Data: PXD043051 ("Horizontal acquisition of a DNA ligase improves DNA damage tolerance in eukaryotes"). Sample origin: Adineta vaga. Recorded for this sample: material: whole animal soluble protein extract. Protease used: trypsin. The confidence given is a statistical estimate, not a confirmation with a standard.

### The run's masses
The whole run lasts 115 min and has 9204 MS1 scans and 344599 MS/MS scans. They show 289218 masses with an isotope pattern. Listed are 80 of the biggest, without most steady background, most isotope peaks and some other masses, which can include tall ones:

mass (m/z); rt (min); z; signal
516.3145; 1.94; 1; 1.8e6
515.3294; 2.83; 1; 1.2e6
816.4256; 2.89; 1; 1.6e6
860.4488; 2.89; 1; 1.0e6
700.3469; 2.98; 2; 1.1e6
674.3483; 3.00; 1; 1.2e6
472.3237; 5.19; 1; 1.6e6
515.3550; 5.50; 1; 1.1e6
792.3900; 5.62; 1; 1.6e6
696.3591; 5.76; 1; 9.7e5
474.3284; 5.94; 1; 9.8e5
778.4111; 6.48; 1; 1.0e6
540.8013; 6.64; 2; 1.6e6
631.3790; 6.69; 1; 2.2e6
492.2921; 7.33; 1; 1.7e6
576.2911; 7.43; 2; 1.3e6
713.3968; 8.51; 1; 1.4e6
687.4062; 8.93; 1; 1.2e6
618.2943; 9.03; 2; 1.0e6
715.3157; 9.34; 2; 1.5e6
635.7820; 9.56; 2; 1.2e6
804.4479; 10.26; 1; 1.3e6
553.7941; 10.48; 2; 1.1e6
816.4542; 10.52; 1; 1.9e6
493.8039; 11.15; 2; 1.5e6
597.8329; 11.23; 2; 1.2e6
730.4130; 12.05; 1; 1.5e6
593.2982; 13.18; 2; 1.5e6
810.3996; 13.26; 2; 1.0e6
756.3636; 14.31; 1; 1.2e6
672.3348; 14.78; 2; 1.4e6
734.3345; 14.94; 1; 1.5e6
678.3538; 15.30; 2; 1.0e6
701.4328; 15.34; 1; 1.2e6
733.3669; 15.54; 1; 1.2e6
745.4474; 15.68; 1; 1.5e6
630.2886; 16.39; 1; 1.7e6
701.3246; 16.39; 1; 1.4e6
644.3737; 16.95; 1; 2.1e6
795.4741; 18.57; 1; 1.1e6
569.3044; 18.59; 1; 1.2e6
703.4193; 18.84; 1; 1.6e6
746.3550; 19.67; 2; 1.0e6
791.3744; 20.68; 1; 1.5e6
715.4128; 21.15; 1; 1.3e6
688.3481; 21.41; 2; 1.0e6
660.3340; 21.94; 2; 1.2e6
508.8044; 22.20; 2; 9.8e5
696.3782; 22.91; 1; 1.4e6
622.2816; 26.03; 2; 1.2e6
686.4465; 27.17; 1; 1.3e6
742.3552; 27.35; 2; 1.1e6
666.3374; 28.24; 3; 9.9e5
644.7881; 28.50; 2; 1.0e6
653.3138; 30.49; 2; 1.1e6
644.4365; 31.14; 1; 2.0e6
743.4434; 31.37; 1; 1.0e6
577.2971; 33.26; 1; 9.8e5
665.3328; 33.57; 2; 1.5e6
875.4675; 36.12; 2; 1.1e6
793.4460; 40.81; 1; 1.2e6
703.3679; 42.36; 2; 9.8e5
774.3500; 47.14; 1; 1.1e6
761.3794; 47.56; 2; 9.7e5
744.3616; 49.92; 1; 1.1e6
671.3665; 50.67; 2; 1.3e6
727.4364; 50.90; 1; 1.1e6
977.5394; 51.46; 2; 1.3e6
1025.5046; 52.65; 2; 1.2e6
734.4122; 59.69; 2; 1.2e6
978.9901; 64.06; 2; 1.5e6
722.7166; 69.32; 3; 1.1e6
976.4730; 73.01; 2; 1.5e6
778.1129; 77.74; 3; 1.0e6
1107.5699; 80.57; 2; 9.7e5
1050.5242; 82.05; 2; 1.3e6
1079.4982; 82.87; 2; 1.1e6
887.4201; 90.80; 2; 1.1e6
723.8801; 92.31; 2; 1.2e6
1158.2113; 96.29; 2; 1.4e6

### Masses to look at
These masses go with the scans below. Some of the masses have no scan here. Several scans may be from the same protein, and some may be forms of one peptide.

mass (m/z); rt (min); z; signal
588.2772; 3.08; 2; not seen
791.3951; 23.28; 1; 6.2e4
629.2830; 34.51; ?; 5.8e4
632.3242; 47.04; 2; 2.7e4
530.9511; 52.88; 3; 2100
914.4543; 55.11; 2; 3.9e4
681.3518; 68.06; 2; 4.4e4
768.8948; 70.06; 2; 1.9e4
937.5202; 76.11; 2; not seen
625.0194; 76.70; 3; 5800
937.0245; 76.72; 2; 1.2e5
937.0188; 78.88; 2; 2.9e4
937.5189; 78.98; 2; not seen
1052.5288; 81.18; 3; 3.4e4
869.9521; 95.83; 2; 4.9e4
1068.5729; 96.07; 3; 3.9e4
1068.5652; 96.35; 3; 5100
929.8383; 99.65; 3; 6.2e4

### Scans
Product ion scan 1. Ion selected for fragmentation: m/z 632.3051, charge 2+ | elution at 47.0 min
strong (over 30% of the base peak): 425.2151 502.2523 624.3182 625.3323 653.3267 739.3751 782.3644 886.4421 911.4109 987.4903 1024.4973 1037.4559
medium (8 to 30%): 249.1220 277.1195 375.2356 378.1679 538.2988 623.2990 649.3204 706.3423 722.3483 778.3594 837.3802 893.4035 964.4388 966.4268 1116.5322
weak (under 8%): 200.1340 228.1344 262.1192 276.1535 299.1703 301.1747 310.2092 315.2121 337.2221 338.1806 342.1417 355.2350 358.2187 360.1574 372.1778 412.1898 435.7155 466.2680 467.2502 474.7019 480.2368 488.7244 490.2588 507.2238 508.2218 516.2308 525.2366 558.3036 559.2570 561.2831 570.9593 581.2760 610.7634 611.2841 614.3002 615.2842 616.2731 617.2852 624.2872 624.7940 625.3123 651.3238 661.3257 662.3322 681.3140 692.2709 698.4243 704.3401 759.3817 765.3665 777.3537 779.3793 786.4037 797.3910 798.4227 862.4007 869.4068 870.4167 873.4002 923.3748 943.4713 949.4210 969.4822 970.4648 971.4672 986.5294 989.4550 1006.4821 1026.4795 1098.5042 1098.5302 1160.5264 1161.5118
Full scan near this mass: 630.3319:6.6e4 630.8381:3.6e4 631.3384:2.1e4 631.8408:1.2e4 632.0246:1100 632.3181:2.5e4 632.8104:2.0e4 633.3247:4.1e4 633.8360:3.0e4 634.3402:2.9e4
Peak annotations:
338.1806 → y2
425.2151 → y3
538.2988 → y4
625.3323 → y5
739.3751 → y6
886.4421 → y7
987.4903 → y8
1116.5322 → y9
277.1195 → b2
378.1679 → b3
525.2366 → b4
722.3483 → y6-NH3
969.4822 → y8-H2O
970.4648 → y8-NH3
1098.5302 → y9-H2O
360.1574 → b3-H2O
507.2238 → b4-H2O
249.1220 → a2
623.2990 → precursor-H2O 2+
262.1192 → int(FN)
971.4672 → y8-NH3 isotope
Top hit: FETFNSISYR (very high, 99%)

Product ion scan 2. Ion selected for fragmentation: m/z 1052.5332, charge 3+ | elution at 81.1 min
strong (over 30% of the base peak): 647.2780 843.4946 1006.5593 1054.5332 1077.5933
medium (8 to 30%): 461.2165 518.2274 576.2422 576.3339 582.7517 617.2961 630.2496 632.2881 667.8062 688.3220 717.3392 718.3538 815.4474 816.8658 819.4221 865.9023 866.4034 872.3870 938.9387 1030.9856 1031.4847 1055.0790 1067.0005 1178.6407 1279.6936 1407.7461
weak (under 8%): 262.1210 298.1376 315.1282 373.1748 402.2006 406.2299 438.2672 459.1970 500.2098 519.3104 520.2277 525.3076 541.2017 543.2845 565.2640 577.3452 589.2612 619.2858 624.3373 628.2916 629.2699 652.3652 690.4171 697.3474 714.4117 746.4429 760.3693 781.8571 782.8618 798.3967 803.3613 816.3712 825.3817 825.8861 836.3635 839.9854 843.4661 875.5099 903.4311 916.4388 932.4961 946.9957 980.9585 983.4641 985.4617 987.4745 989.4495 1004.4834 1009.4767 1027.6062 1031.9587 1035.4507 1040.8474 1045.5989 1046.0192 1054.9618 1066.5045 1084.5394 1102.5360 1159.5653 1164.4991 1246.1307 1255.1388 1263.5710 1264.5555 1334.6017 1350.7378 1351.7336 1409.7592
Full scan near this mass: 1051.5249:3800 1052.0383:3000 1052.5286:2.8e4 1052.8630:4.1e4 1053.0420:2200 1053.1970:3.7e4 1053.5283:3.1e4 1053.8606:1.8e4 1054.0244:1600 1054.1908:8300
Peak annotations:
406.2299 → y4
519.3104 → y5
576.3339 → y6
746.4429 → y8
843.4946 → y9
1006.5593 → y10
1077.5933 → y11
1178.6407 → y12
1279.6936 → y13
1350.7378 → y14
1407.7461 → y15
946.9957 → y20 2+
1255.1388 → y25 2+
262.1210 → b2
461.2165 → b4
576.2422 → b5
647.2780 → b6
872.3870 → b8
1035.4507 → b9
1164.4991 → b10
1263.5710 → b11
1334.6017 → b12
1246.1307 → y25-H2O 2+
629.2699 → b6-H2O
630.2496 → b6-NH3
619.2858 → a6
315.1282 → int(AQD)
373.1748 → int(ESVG)
518.2274 → int(PQYE)
525.3076 → int(PGLGIS)
617.2961 → int(PQYEV)
1351.7336 → y14 isotope
Top hit: FNAQDAPQYEVAVESVGATTAYPGLGISATK (high, 90%)

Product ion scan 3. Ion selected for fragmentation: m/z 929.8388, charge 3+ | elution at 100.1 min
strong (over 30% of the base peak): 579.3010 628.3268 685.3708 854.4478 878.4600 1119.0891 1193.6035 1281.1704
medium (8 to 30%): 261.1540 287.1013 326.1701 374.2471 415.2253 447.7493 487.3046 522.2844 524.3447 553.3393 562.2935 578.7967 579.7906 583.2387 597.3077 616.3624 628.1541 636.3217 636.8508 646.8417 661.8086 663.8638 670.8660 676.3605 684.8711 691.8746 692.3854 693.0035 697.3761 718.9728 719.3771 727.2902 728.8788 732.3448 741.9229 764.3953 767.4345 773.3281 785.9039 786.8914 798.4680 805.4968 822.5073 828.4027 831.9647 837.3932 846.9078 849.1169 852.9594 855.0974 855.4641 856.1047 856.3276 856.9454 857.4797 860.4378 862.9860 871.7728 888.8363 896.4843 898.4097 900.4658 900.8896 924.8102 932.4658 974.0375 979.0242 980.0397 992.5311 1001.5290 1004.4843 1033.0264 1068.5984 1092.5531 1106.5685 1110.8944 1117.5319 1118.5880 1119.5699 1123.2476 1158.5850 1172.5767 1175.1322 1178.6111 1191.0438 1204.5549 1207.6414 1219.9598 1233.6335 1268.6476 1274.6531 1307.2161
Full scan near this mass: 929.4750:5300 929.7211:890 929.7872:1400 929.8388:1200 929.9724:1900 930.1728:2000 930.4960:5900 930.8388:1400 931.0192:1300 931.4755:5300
Peak annotations:
261.1540 → y2
374.2471 → y3
616.3624 → y5
878.4600 → y7
1106.5685 → y9
1193.6035 → y10
597.3077 → y10 2+
1118.5880 → y19 2+
1175.1322 → y20 2+
1281.1704 → y22 2+
854.4478 → y22 3+
805.4968 → b7
691.8746 → b12 2+
1207.6414 → b21 2+
860.4378 → y7-H2O
326.1701 → int(LPD)
1119.0891 → y19 2+ isotope
Top hit: LLPDIPRPFAFDVLSDLDFELLNK (high, 90%)

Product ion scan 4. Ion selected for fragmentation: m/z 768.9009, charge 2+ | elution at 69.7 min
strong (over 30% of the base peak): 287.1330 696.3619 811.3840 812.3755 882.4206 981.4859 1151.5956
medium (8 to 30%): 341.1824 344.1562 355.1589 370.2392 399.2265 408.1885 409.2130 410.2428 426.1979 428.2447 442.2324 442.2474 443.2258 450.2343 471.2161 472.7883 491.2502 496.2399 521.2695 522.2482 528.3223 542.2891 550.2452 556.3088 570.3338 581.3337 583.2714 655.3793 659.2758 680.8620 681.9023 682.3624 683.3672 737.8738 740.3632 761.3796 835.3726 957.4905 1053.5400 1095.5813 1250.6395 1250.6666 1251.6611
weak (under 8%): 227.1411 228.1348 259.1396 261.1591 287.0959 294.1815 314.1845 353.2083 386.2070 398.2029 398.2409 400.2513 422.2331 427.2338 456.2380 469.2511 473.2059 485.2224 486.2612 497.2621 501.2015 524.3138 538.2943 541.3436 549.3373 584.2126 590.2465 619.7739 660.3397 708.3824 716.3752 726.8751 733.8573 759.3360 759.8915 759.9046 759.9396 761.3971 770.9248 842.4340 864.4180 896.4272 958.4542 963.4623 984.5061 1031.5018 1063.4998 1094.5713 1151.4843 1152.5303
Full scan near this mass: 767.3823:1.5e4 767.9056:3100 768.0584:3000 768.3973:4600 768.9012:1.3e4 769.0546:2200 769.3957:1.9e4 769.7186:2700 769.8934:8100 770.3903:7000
Peak annotations:
294.1815 → y2
409.2130 → y3
496.2399 → y4
583.2714 → y5
696.3619 → y6
811.3840 → y7
882.4206 → y8
981.4859 → y9
491.2502 → y9 2+
1094.5713 → y10
1151.5956 → y11
1250.6666 → y12
287.1330 → b3
386.2070 → b4
443.2258 → b5
556.3088 → b6
655.3793 → b7
864.4180 → y8-H2O
680.8620 → y13-H2O 2+
716.3752 → y14-H2O 2+
426.1979 → b5-NH3
538.2943 → b6-H2O
259.1396 → a3
759.8915 → precursor-H2O 2+
228.1348 → int(QV)
398.2409 → int(QVGI)
399.2265 → int(IVAD)
1251.6611 → y12 isotope
Top hit: SAQVGIVADLSSDFK (very high, 99%)

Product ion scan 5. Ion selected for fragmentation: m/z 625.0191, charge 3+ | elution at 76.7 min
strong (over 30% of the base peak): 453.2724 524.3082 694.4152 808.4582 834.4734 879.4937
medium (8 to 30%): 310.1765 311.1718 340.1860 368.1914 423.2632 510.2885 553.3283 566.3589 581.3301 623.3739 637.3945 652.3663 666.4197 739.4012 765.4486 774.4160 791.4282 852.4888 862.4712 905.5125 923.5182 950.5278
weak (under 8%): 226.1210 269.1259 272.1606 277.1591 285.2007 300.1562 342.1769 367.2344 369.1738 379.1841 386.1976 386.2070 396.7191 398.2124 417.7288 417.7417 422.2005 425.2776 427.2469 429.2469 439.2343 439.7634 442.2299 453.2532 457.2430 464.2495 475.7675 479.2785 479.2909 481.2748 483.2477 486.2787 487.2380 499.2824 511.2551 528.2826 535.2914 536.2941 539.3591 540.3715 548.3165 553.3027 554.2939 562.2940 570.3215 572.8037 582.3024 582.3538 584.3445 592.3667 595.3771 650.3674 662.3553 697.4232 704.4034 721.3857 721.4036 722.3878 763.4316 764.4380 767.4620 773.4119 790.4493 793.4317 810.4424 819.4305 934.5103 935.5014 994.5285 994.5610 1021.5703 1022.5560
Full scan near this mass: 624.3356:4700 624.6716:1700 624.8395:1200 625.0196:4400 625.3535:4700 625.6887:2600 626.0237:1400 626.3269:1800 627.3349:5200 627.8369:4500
Peak annotations:
310.1765 → y2
423.2632 → y3
524.3082 → y4
637.3945 → y5
808.4582 → y7
879.4937 → y8
950.5278 → y9
475.7675 → y9 2+
1021.5703 → y10
453.2724 → b4
566.3589 → b5
623.3739 → b6
694.4152 → b7
765.4486 → b8
852.4888 → b9
923.5182 → b10
994.5610 → b11
790.4493 → y7-H2O
791.4282 → y7-NH3
862.4712 → y8-NH3
834.4734 → b9-H2O
905.5125 → b10-H2O
425.2776 → a4
666.4197 → a7
272.1606 → int(GLT)
300.1562 → int(EIG)
340.1860 → int(PLE)
386.2070 → int(NGLT)
581.3301 → int(PLEIGA)
Top hit: IPLEIGAASAAANGLTLYK (very high, 99%)

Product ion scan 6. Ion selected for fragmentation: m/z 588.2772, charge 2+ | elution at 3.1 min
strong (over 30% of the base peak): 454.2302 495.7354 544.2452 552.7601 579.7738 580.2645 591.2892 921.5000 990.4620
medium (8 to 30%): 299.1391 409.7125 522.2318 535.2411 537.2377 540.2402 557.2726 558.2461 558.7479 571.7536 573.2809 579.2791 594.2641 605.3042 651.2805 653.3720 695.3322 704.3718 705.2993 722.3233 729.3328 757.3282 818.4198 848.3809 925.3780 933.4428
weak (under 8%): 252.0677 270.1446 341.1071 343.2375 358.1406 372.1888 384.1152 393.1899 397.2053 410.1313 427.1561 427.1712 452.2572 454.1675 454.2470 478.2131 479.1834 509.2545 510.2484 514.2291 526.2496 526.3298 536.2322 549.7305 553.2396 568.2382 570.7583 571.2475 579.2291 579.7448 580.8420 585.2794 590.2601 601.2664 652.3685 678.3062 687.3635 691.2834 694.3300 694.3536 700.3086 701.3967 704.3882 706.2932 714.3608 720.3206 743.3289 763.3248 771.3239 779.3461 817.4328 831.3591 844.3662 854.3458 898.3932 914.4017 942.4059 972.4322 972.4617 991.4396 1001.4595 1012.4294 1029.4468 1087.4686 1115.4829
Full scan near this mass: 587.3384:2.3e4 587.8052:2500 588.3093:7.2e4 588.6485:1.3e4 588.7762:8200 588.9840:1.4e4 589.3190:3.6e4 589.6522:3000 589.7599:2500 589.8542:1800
Peak annotations:
397.2053 → y3
454.2302 → y4
591.2892 → y5
704.3718 → y6
818.4198 → y7
409.7125 → y7 2+
933.4428 → y8
990.4620 → y9
495.7354 → y9 2+
552.7601 → y10 2+
358.1406 → b4
722.3233 → b7
779.3461 → b8
942.4059 → b9
1029.4468 → b10
573.2809 → y5-H2O
972.4617 → y9-H2O
1087.4686 → y10-NH3
544.2452 → y10-NH3 2+
341.1071 → b4-NH3
454.1675 → b5-H2O
568.2382 → b6-NH3
705.2993 → b7-NH3
925.3780 → b9-NH3
694.3300 → a7
579.2791 → precursor-H2O 2+
Top hit: ANGDNLHGYSK (very high, 99%)

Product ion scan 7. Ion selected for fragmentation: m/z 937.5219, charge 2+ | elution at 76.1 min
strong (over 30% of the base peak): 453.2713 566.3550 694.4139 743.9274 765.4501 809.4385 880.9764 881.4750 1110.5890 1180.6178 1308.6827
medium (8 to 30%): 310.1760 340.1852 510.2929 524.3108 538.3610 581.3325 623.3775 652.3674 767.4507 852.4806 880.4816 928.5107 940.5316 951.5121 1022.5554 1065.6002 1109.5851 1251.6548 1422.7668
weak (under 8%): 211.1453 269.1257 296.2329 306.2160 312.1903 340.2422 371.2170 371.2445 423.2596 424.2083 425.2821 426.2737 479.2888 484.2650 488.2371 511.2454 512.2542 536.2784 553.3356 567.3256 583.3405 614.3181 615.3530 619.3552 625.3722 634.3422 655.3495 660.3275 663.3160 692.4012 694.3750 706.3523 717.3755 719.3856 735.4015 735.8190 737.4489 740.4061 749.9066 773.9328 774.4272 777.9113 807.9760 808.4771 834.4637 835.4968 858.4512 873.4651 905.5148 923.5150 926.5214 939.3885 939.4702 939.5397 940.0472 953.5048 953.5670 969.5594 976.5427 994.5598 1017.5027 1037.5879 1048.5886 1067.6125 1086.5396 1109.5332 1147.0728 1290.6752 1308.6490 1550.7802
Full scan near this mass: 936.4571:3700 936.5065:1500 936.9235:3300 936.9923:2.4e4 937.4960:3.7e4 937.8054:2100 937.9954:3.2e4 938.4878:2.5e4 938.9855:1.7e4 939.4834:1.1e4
Against scan 5, this peptide measures about 0.99 Da heavier. The peaks in common include that scan's b7, b8, b9, b10, b11, y2, y3 and y4. Shifted by that mass: scan 5's y7 to 809.4385, y8 to 880.4816, y9 to 951.5121, y10 to 1022.5554.
Peak annotations:
310.1760 → y2
423.2596 → y3
524.3108 → y4
809.4385 → y7
880.4816 → y8
951.5121 → y9
1022.5554 → y10
1109.5851 → y11
1251.6548 → y13
1308.6827 → y14
1550.7802 → y16
880.9764 → y18 2+
211.1453 → b2
453.2713 → b4
566.3550 → b5
623.3775 → b6
694.4139 → b7
765.4501 → b8
852.4806 → b9
923.5150 → b10
994.5598 → b11
1065.6002 → b12
1180.6178 → b13
1290.6752 → y14-H2O
306.2160 → b3-H2O
834.4637 → b9-H2O
905.5148 → b10-H2O
976.5427 → b11-H2O
296.2329 → a3
538.3610 → a5
928.5107 → precursor-H2O 2+
340.1852 → int(PLE)
510.2929 → int(PLEIG)
581.3325 → int(PLEIGA)
881.4750 → y18 2+ isotope
Top hit: IPLEIGAASAAAN[Deamidated]GLTLYK (very high, 98%)

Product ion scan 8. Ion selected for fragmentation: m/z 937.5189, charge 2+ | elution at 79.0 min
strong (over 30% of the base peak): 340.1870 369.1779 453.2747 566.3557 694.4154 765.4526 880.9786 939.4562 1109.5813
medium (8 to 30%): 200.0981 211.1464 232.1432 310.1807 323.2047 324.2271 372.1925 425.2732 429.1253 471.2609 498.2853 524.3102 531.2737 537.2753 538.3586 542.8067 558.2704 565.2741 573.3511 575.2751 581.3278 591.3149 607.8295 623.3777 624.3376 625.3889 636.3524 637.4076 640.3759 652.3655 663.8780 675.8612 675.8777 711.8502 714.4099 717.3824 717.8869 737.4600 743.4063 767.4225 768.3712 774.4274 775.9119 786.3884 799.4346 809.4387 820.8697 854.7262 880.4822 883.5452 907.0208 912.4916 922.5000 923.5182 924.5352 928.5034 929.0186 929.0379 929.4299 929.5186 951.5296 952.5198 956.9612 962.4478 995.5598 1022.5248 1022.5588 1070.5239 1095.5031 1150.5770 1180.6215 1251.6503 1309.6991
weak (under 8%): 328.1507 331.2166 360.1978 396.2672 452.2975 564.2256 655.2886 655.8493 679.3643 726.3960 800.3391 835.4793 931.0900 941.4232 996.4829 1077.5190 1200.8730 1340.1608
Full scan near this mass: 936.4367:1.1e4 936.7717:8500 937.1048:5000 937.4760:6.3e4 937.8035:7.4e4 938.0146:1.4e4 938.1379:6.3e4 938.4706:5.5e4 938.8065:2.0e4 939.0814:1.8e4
Same precursor as scan 7, but 3 min later. Recurring here: scan 7's y4, y7, y8, y9, y10, y11, y13 and y18 2+.
Peak annotations:
310.1807 → y2
524.3102 → y4
809.4387 → y7
880.4822 → y8
951.5296 → y9
1022.5588 → y10
1109.5813 → y11
1251.6503 → y13
775.9119 → y16 2+
880.9786 → y18 2+
211.1464 → b2
324.2271 → b3
453.2747 → b4
566.3557 → b5
623.3777 → b6
694.4154 → b7
765.4526 → b8
923.5182 → b10
1180.6215 → b13
538.3586 → a5
737.4600 → a8
928.5034 → precursor-H2O 2+
929.0186 → precursor-NH3 2+
340.1870 → int(PLE)
581.3278 → int(PLEIGA)
929.5186 → precursor-NH3 2+ isotope
Top hit: IPLEIGAASAAAN[Deamidated]GLTLYK (very high, 98%)

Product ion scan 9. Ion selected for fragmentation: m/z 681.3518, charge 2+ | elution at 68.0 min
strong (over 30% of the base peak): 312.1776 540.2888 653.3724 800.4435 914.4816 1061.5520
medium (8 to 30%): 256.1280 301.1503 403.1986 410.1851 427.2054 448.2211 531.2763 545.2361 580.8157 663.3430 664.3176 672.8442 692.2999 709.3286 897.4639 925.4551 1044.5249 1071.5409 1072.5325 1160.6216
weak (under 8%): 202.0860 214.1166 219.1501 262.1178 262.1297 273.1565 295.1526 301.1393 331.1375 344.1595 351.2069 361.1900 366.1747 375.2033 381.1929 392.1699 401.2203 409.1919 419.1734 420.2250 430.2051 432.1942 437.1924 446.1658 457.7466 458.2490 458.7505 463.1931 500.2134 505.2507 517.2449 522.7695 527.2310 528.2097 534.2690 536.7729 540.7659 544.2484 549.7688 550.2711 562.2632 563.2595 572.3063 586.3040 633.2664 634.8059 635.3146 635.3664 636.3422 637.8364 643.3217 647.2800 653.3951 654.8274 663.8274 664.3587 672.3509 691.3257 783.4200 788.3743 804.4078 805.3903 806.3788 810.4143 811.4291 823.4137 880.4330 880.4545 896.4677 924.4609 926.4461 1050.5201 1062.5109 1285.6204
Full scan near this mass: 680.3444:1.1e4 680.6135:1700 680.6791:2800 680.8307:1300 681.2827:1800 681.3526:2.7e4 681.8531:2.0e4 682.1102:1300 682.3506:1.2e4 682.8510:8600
Peak annotations:
312.1776 → y2
427.2054 → y3
540.2888 → y4
653.3724 → y5
800.4435 → y6
914.4816 → y7
457.7466 → y7 2+
1061.5520 → y8
531.2763 → y8 2+
1160.6216 → y9
580.8157 → y9 2+
637.8364 → y10 2+
202.0860 → b2
301.1503 → b3
448.2211 → b4
562.2632 → b5
709.3286 → b6
1050.5201 → b9
295.1526 → y2-NH3
409.1919 → y3-H2O
635.3664 → y5-H2O
636.3422 → y5-NH3
783.4200 → y6-NH3
896.4677 → y7-H2O
897.4639 → y7-NH3
1044.5249 → y8-NH3
522.7695 → y8-NH3 2+
572.3063 → y9-NH3 2+
430.2051 → b4-H2O
544.2484 → b5-H2O
545.2361 → b5-NH3
691.3257 → b6-H2O
692.2999 → b6-NH3
804.4078 → b7-H2O
805.3903 → b7-NH3
273.1565 → a3
420.2250 → a4
534.2690 → a5
672.3509 → precursor-H2O 2+
672.8442 → precursor-NH3 2+
214.1166 → int(NV)
262.1178 → int(FN)
361.1900 → int(NVF)
366.1747 → int(LDH)
375.2033 → int(NFL)
458.2490 → y7 2+ isotope
Top hit: SNVFNFLLDHR (very high, 99%)

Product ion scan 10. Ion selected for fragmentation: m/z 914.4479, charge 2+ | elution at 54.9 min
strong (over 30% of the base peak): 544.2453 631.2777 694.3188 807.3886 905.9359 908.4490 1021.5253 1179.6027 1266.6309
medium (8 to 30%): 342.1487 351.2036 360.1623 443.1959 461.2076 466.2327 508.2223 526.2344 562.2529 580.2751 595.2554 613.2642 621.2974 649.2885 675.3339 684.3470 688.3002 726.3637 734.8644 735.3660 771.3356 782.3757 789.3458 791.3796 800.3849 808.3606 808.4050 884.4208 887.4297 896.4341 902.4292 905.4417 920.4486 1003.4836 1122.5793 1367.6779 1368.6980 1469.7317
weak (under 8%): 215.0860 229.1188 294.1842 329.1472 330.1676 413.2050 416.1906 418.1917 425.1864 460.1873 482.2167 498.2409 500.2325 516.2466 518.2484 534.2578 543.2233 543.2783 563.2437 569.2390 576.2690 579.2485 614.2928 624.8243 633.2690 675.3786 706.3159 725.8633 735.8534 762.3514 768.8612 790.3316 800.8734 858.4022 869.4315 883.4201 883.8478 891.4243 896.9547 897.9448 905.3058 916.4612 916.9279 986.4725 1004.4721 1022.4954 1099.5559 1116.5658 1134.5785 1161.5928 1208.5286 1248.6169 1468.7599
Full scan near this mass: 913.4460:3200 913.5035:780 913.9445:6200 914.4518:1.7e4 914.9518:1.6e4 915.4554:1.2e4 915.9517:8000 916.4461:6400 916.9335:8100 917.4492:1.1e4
Peak annotations:
294.1842 → y2
351.2036 → y3
466.2327 → y4
580.2751 → y5
694.3188 → y6
807.3886 → y7
908.4490 → y8
1021.5253 → y9
1122.5793 → y10
1179.6027 → y11
1266.6309 → y12
1367.6779 → y13
684.3470 → y13 2+
734.8644 → y14 2+
800.3849 → y15 2+
229.1188 → b2
360.1623 → b3
461.2076 → b4
562.2529 → b5
649.2885 → b6
706.3159 → b7
920.4486 → b9
1134.5785 → b11
1248.6169 → b12
563.2437 → y5-NH3
891.4243 → y8-NH3
1161.5928 → y11-H2O
624.8243 → y12-H2O 2+
675.3339 → y13-H2O 2+
725.8633 → y14-H2O 2+
726.3637 → y14-NH3 2+
791.3796 → y15-H2O 2+
342.1487 → b3-H2O
443.1959 → b4-H2O
544.2453 → b5-H2O
631.2777 → b6-H2O
688.3002 → b7-H2O
789.3458 → b8-H2O
902.4292 → b9-H2O
1003.4836 → b10-H2O
1116.5658 → b11-H2O
534.2578 → a5
621.2974 → a6
905.4417 → precursor-H2O 2+
905.9359 → precursor-NH3 2+
735.3660 → y14 2+ isotope
Top hit: EVMTTSGTLTINNDGFK (very high, 99%)

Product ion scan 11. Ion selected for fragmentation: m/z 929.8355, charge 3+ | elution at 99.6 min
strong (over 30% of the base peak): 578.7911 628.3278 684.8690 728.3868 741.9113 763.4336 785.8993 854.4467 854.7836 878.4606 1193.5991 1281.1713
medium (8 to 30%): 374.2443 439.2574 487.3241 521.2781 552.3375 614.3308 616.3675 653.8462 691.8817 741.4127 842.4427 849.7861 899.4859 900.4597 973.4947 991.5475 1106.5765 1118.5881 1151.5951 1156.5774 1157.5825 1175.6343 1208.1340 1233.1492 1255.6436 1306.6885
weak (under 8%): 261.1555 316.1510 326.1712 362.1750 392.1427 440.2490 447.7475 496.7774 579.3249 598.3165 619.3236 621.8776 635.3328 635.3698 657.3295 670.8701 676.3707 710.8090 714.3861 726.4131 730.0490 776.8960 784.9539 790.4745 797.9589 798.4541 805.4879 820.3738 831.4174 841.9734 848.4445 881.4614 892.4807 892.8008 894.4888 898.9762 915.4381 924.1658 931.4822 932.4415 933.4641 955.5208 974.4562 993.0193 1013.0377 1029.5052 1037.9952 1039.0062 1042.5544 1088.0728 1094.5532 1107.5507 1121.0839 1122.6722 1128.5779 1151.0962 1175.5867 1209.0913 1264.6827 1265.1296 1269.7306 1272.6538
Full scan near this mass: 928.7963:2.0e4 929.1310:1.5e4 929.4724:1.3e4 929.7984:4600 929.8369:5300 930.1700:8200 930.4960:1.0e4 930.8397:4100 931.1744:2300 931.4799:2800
Same precursor as scan 3. Shared peaks include that scan's y3, y5, y7, y9, y10, y19 2+, y22 2+ and y22 3+.
Peak annotations:
261.1555 → y2
374.2443 → y3
487.3241 → y4
616.3675 → y5
763.4336 → y6
878.4606 → y7
991.5475 → y8
1106.5765 → y9
1193.5991 → y10
1306.6885 → y11
653.8462 → y11 2+
1118.5881 → y19 2+
1281.1713 → y22 2+
854.4467 → y22 3+
439.2574 → b4
552.3375 → b5
805.4879 → b7
691.8817 → b12 2+
741.4127 → b13 2+
797.9589 → b14 2+
898.9762 → b16 2+
955.5208 → b17 2+
1013.0377 → b18 2+
1151.0962 → b20 2+
1175.5867 → y10-H2O
1272.6538 → y22-NH3 2+
924.1658 → precursor-NH3 3+
316.1510 → int(LSD)
326.1712 → int(LPD)
392.1427 → int(DFE)
579.3249 → int(PDIPR)
741.9113 → b13 2+ isotope
798.4541 → b14 2+ isotope
854.7836 → y22 3+ isotope
899.4859 → b16 2+ isotope
Top hit: LLPDIPRPFAFDVLSDLDFELLNK (very high, 99%)

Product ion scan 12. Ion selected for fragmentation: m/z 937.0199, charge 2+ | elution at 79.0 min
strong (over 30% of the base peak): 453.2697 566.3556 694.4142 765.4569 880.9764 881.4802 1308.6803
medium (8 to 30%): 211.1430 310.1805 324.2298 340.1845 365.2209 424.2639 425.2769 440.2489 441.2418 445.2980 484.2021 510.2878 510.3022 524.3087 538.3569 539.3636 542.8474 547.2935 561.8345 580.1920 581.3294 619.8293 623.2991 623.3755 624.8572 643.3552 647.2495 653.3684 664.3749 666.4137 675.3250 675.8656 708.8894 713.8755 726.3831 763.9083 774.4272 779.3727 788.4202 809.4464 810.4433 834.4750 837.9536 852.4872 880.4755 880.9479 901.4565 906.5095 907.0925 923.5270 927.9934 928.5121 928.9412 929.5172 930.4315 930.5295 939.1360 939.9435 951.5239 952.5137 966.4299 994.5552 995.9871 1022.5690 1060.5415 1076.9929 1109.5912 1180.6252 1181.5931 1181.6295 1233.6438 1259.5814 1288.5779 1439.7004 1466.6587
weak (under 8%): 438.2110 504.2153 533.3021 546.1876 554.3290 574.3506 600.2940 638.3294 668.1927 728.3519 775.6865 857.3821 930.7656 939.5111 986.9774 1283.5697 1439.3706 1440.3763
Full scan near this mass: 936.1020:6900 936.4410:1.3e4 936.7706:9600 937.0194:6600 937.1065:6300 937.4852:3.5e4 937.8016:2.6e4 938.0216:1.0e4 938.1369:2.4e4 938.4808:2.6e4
The same neutral mass as scan 5, in a different charge state, but 2 min later. Recurring here: that scan's b6, b7, b8, b9, b10, b11, y2 and y4.
Peak annotations:
310.1805 → y2
524.3087 → y4
880.4755 → y18 2+
211.1430 → b2
324.2298 → b3
453.2697 → b4
566.3556 → b5
623.3755 → b6
694.4142 → b7
765.4569 → b8
852.4872 → b9
923.5270 → b10
994.5552 → b11
1233.6438 → y13-NH3
834.4750 → b9-H2O
425.2769 → a4
538.3569 → a5
928.5121 → precursor-NH3 2+
340.1845 → int(PLE)
581.3294 → int(PLEIGA)
880.9764 → y18 2+ isotope
881.4802 → y18 2+ 2nd isotope
Top hit: IPLEIGAASAAANGLTLYK (very high, 98%)

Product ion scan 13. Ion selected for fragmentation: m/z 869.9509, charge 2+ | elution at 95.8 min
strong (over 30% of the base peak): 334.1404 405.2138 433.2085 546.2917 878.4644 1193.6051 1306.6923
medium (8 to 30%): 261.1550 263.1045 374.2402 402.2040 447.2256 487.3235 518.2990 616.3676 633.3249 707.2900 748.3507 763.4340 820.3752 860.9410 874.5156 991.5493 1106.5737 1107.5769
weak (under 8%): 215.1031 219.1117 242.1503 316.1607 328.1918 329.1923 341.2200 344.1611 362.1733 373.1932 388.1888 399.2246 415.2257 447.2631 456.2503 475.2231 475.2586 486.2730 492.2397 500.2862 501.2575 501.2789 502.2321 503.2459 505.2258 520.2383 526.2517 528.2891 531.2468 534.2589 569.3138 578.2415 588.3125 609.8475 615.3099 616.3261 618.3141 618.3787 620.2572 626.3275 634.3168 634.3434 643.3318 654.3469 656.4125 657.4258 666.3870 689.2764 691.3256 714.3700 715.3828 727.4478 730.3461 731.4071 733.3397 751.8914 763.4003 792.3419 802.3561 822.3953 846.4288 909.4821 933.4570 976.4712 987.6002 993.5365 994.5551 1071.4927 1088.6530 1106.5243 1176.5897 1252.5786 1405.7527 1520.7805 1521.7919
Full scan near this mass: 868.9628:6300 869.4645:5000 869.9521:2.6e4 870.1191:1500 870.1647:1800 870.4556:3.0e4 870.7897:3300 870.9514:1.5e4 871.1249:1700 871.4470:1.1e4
Relative to scan 11, the neutral mass is about 1048.60 Da lighter. The peaks in common include scan 11's y4, y5, y6, y7, y8, y9, y10 and y11.
Peak annotations:
261.1550 → y2
374.2402 → y3
487.3235 → y4
616.3676 → y5
763.4340 → y6
878.4644 → y7
991.5493 → y8
1106.5737 → y9
1193.6051 → y10
1306.6923 → y11
1405.7527 → y12
1520.7805 → y13
219.1117 → b2
334.1404 → b3
433.2085 → b4
546.2917 → b5
633.3249 → b6
748.3507 → b7
976.4712 → b9
1252.5786 → b11
1176.5897 → y10-NH3
751.8914 → y13-H2O 2+
615.3099 → b6-H2O
730.3461 → b7-H2O
405.2138 → a4
518.2990 → a5
860.9410 → precursor-H2O 2+
215.1031 → int(DV)
263.1045 → int(FD)
341.2200 → int(LLN)
362.1733 → int(FDV)
475.2586 → int(FDVL)
505.2258 → int(LDFE)
1107.5769 → y9 isotope
Top hit: AFDVLSDLDFELLNK (very high, 99%)

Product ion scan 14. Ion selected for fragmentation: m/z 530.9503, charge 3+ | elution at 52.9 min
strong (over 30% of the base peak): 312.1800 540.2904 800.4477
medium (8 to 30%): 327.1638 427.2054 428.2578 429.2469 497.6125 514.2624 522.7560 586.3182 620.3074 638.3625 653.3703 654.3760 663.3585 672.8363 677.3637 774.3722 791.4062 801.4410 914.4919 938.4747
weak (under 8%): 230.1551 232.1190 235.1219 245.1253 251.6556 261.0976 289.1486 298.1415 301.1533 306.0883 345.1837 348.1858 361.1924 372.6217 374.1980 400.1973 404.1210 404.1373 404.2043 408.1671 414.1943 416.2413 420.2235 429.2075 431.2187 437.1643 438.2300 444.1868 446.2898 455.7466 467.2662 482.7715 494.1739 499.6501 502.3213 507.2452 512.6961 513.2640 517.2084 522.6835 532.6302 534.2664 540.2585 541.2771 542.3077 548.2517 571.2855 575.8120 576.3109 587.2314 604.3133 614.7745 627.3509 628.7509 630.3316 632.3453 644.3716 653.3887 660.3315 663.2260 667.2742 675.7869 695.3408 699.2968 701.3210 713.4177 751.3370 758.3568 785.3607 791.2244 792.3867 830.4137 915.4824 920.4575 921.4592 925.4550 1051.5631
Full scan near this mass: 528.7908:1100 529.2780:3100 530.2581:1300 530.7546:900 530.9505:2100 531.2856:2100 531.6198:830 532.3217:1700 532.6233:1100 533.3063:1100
Against scan 9, the neutral mass is about 229.14 Da heavier. Recurring here: scan 9's y2, y3, y4, y5, y6 and y7. Moved by the same mass: that scan's b2 to 431.2187 (b4 here), b4 to 677.3637 (b6 here), b5 to 791.4062 (b7 here), b6 to 938.4747 (b8 here).
Peak annotations:
312.1800 → y2
427.2054 → y3
540.2904 → y4
653.3703 → y5
800.4477 → y6
914.4919 → y7
431.2187 → b4
677.3637 → b6
791.4062 → b7
938.4747 → b8
1051.5631 → b9
672.8363 → y11-NH3 2+
414.1943 → b4-NH3
513.2640 → b5-NH3
660.3315 → b6-NH3
774.3722 → b7-NH3
920.4575 → b8-H2O
921.4592 → b8-NH3
301.1533 → int(SNV)
429.2469 → int(KSNV)
Top hit: TKSNVFNFLLDHR (very high, 99%)

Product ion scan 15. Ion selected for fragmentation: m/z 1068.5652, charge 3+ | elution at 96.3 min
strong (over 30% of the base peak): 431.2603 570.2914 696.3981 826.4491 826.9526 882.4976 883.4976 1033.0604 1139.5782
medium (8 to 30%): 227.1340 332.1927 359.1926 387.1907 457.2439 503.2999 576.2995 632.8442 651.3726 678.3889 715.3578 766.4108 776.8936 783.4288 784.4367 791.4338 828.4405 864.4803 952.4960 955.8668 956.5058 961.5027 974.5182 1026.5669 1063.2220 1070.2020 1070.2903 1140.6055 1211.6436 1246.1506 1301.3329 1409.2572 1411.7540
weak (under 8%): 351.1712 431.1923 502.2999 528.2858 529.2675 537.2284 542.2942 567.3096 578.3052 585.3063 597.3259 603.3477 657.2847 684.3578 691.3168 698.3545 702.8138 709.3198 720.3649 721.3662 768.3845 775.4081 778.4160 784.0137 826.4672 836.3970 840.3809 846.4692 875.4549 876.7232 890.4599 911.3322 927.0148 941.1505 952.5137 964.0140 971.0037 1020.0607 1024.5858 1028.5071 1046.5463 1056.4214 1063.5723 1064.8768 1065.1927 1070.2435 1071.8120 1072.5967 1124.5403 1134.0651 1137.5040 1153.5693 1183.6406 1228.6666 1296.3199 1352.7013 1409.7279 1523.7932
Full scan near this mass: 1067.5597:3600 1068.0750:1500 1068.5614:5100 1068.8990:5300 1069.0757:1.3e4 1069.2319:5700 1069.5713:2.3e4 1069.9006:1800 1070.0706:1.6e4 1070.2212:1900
Peak annotations: -
Top hit: not identified

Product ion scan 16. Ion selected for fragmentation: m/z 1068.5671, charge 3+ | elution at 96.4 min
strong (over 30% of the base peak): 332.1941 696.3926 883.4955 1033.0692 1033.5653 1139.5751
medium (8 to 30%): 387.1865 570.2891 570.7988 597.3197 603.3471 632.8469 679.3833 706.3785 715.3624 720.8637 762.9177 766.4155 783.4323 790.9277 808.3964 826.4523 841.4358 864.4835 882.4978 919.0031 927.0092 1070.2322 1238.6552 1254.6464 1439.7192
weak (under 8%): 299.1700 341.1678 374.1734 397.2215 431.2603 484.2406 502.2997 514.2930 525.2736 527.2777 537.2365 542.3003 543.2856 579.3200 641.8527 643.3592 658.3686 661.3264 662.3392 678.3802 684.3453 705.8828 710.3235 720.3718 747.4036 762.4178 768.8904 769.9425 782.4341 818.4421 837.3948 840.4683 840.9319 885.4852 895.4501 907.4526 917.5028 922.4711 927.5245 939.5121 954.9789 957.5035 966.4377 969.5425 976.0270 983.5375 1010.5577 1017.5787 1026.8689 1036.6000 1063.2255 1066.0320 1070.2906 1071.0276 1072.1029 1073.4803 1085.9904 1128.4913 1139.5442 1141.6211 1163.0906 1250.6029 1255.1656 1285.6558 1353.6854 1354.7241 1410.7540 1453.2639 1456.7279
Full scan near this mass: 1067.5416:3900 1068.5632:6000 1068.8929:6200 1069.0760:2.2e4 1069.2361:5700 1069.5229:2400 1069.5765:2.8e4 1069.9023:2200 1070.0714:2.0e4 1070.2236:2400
Peak annotations: -
Top hit: no confident match

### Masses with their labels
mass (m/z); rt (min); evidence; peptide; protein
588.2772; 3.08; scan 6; ANGDNLHGYSK; Vitellogenin domain-containing protein (A0A814S803)
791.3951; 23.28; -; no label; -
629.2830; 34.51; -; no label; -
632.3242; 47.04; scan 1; FETFNSISYR; Vitellogenin domain-containing protein (A0A814S803)
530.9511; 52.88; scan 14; TKSNVFNFLLDHR; Vitellogenin domain-containing protein (A0A814S803)
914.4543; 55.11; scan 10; EVMTTSGTLTINNDGFK; Vitellogenin domain-containing protein (A0A814S803)
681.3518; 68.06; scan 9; SNVFNFLLDHR; Vitellogenin domain-containing protein (A0A814S803)
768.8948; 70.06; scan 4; SAQVGIVADLSSDFK; Vitellogenin domain-containing protein (A0A814S803)
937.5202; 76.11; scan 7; IPLEIGAASAAAN[Deamidated]GLTLYK; Vitellogenin domain-containing protein (A0A814S803)
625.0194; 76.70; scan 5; IPLEIGAASAAANGLTLYK; Vitellogenin domain-containing protein (A0A814S803)
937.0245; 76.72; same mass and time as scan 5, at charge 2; IPLEIGAASAAANGLTLYK; Vitellogenin domain-containing protein (A0A814S803)
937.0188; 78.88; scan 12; IPLEIGAASAAANGLTLYK; Vitellogenin domain-containing protein (A0A814S803)
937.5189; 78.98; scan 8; IPLEIGAASAAAN[Deamidated]GLTLYK; Vitellogenin domain-containing protein (A0A814S803)
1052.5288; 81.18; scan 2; FNAQDAPQYEVAVESVGATTAYPGLGISATK; Vitellogenin domain-containing protein (A0A814S803)
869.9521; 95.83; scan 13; AFDVLSDLDFELLNK; Vitellogenin domain-containing protein (A0A814S803)
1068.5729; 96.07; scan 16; no label; -
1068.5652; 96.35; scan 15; no label; -
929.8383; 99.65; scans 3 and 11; LLPDIPRPFAFDVLSDLDFELLNK; Vitellogenin domain-containing protein (A0A814S803)

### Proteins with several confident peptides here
- Scans 1, 2, 3, 4, 5, 6, 7, 8, 9, 10, 11, 12, 13 and 14: 10 peptides of Vitellogenin domain-containing protein (EDS130_LOCUS22220, A0A814S803, Adineta ricciae). These scans cover residues 829-862, 1018-1048, 1086-1102, 1311-1323, 1357-1380, 1514-1523 and 1621-1631 of its 3011 residues.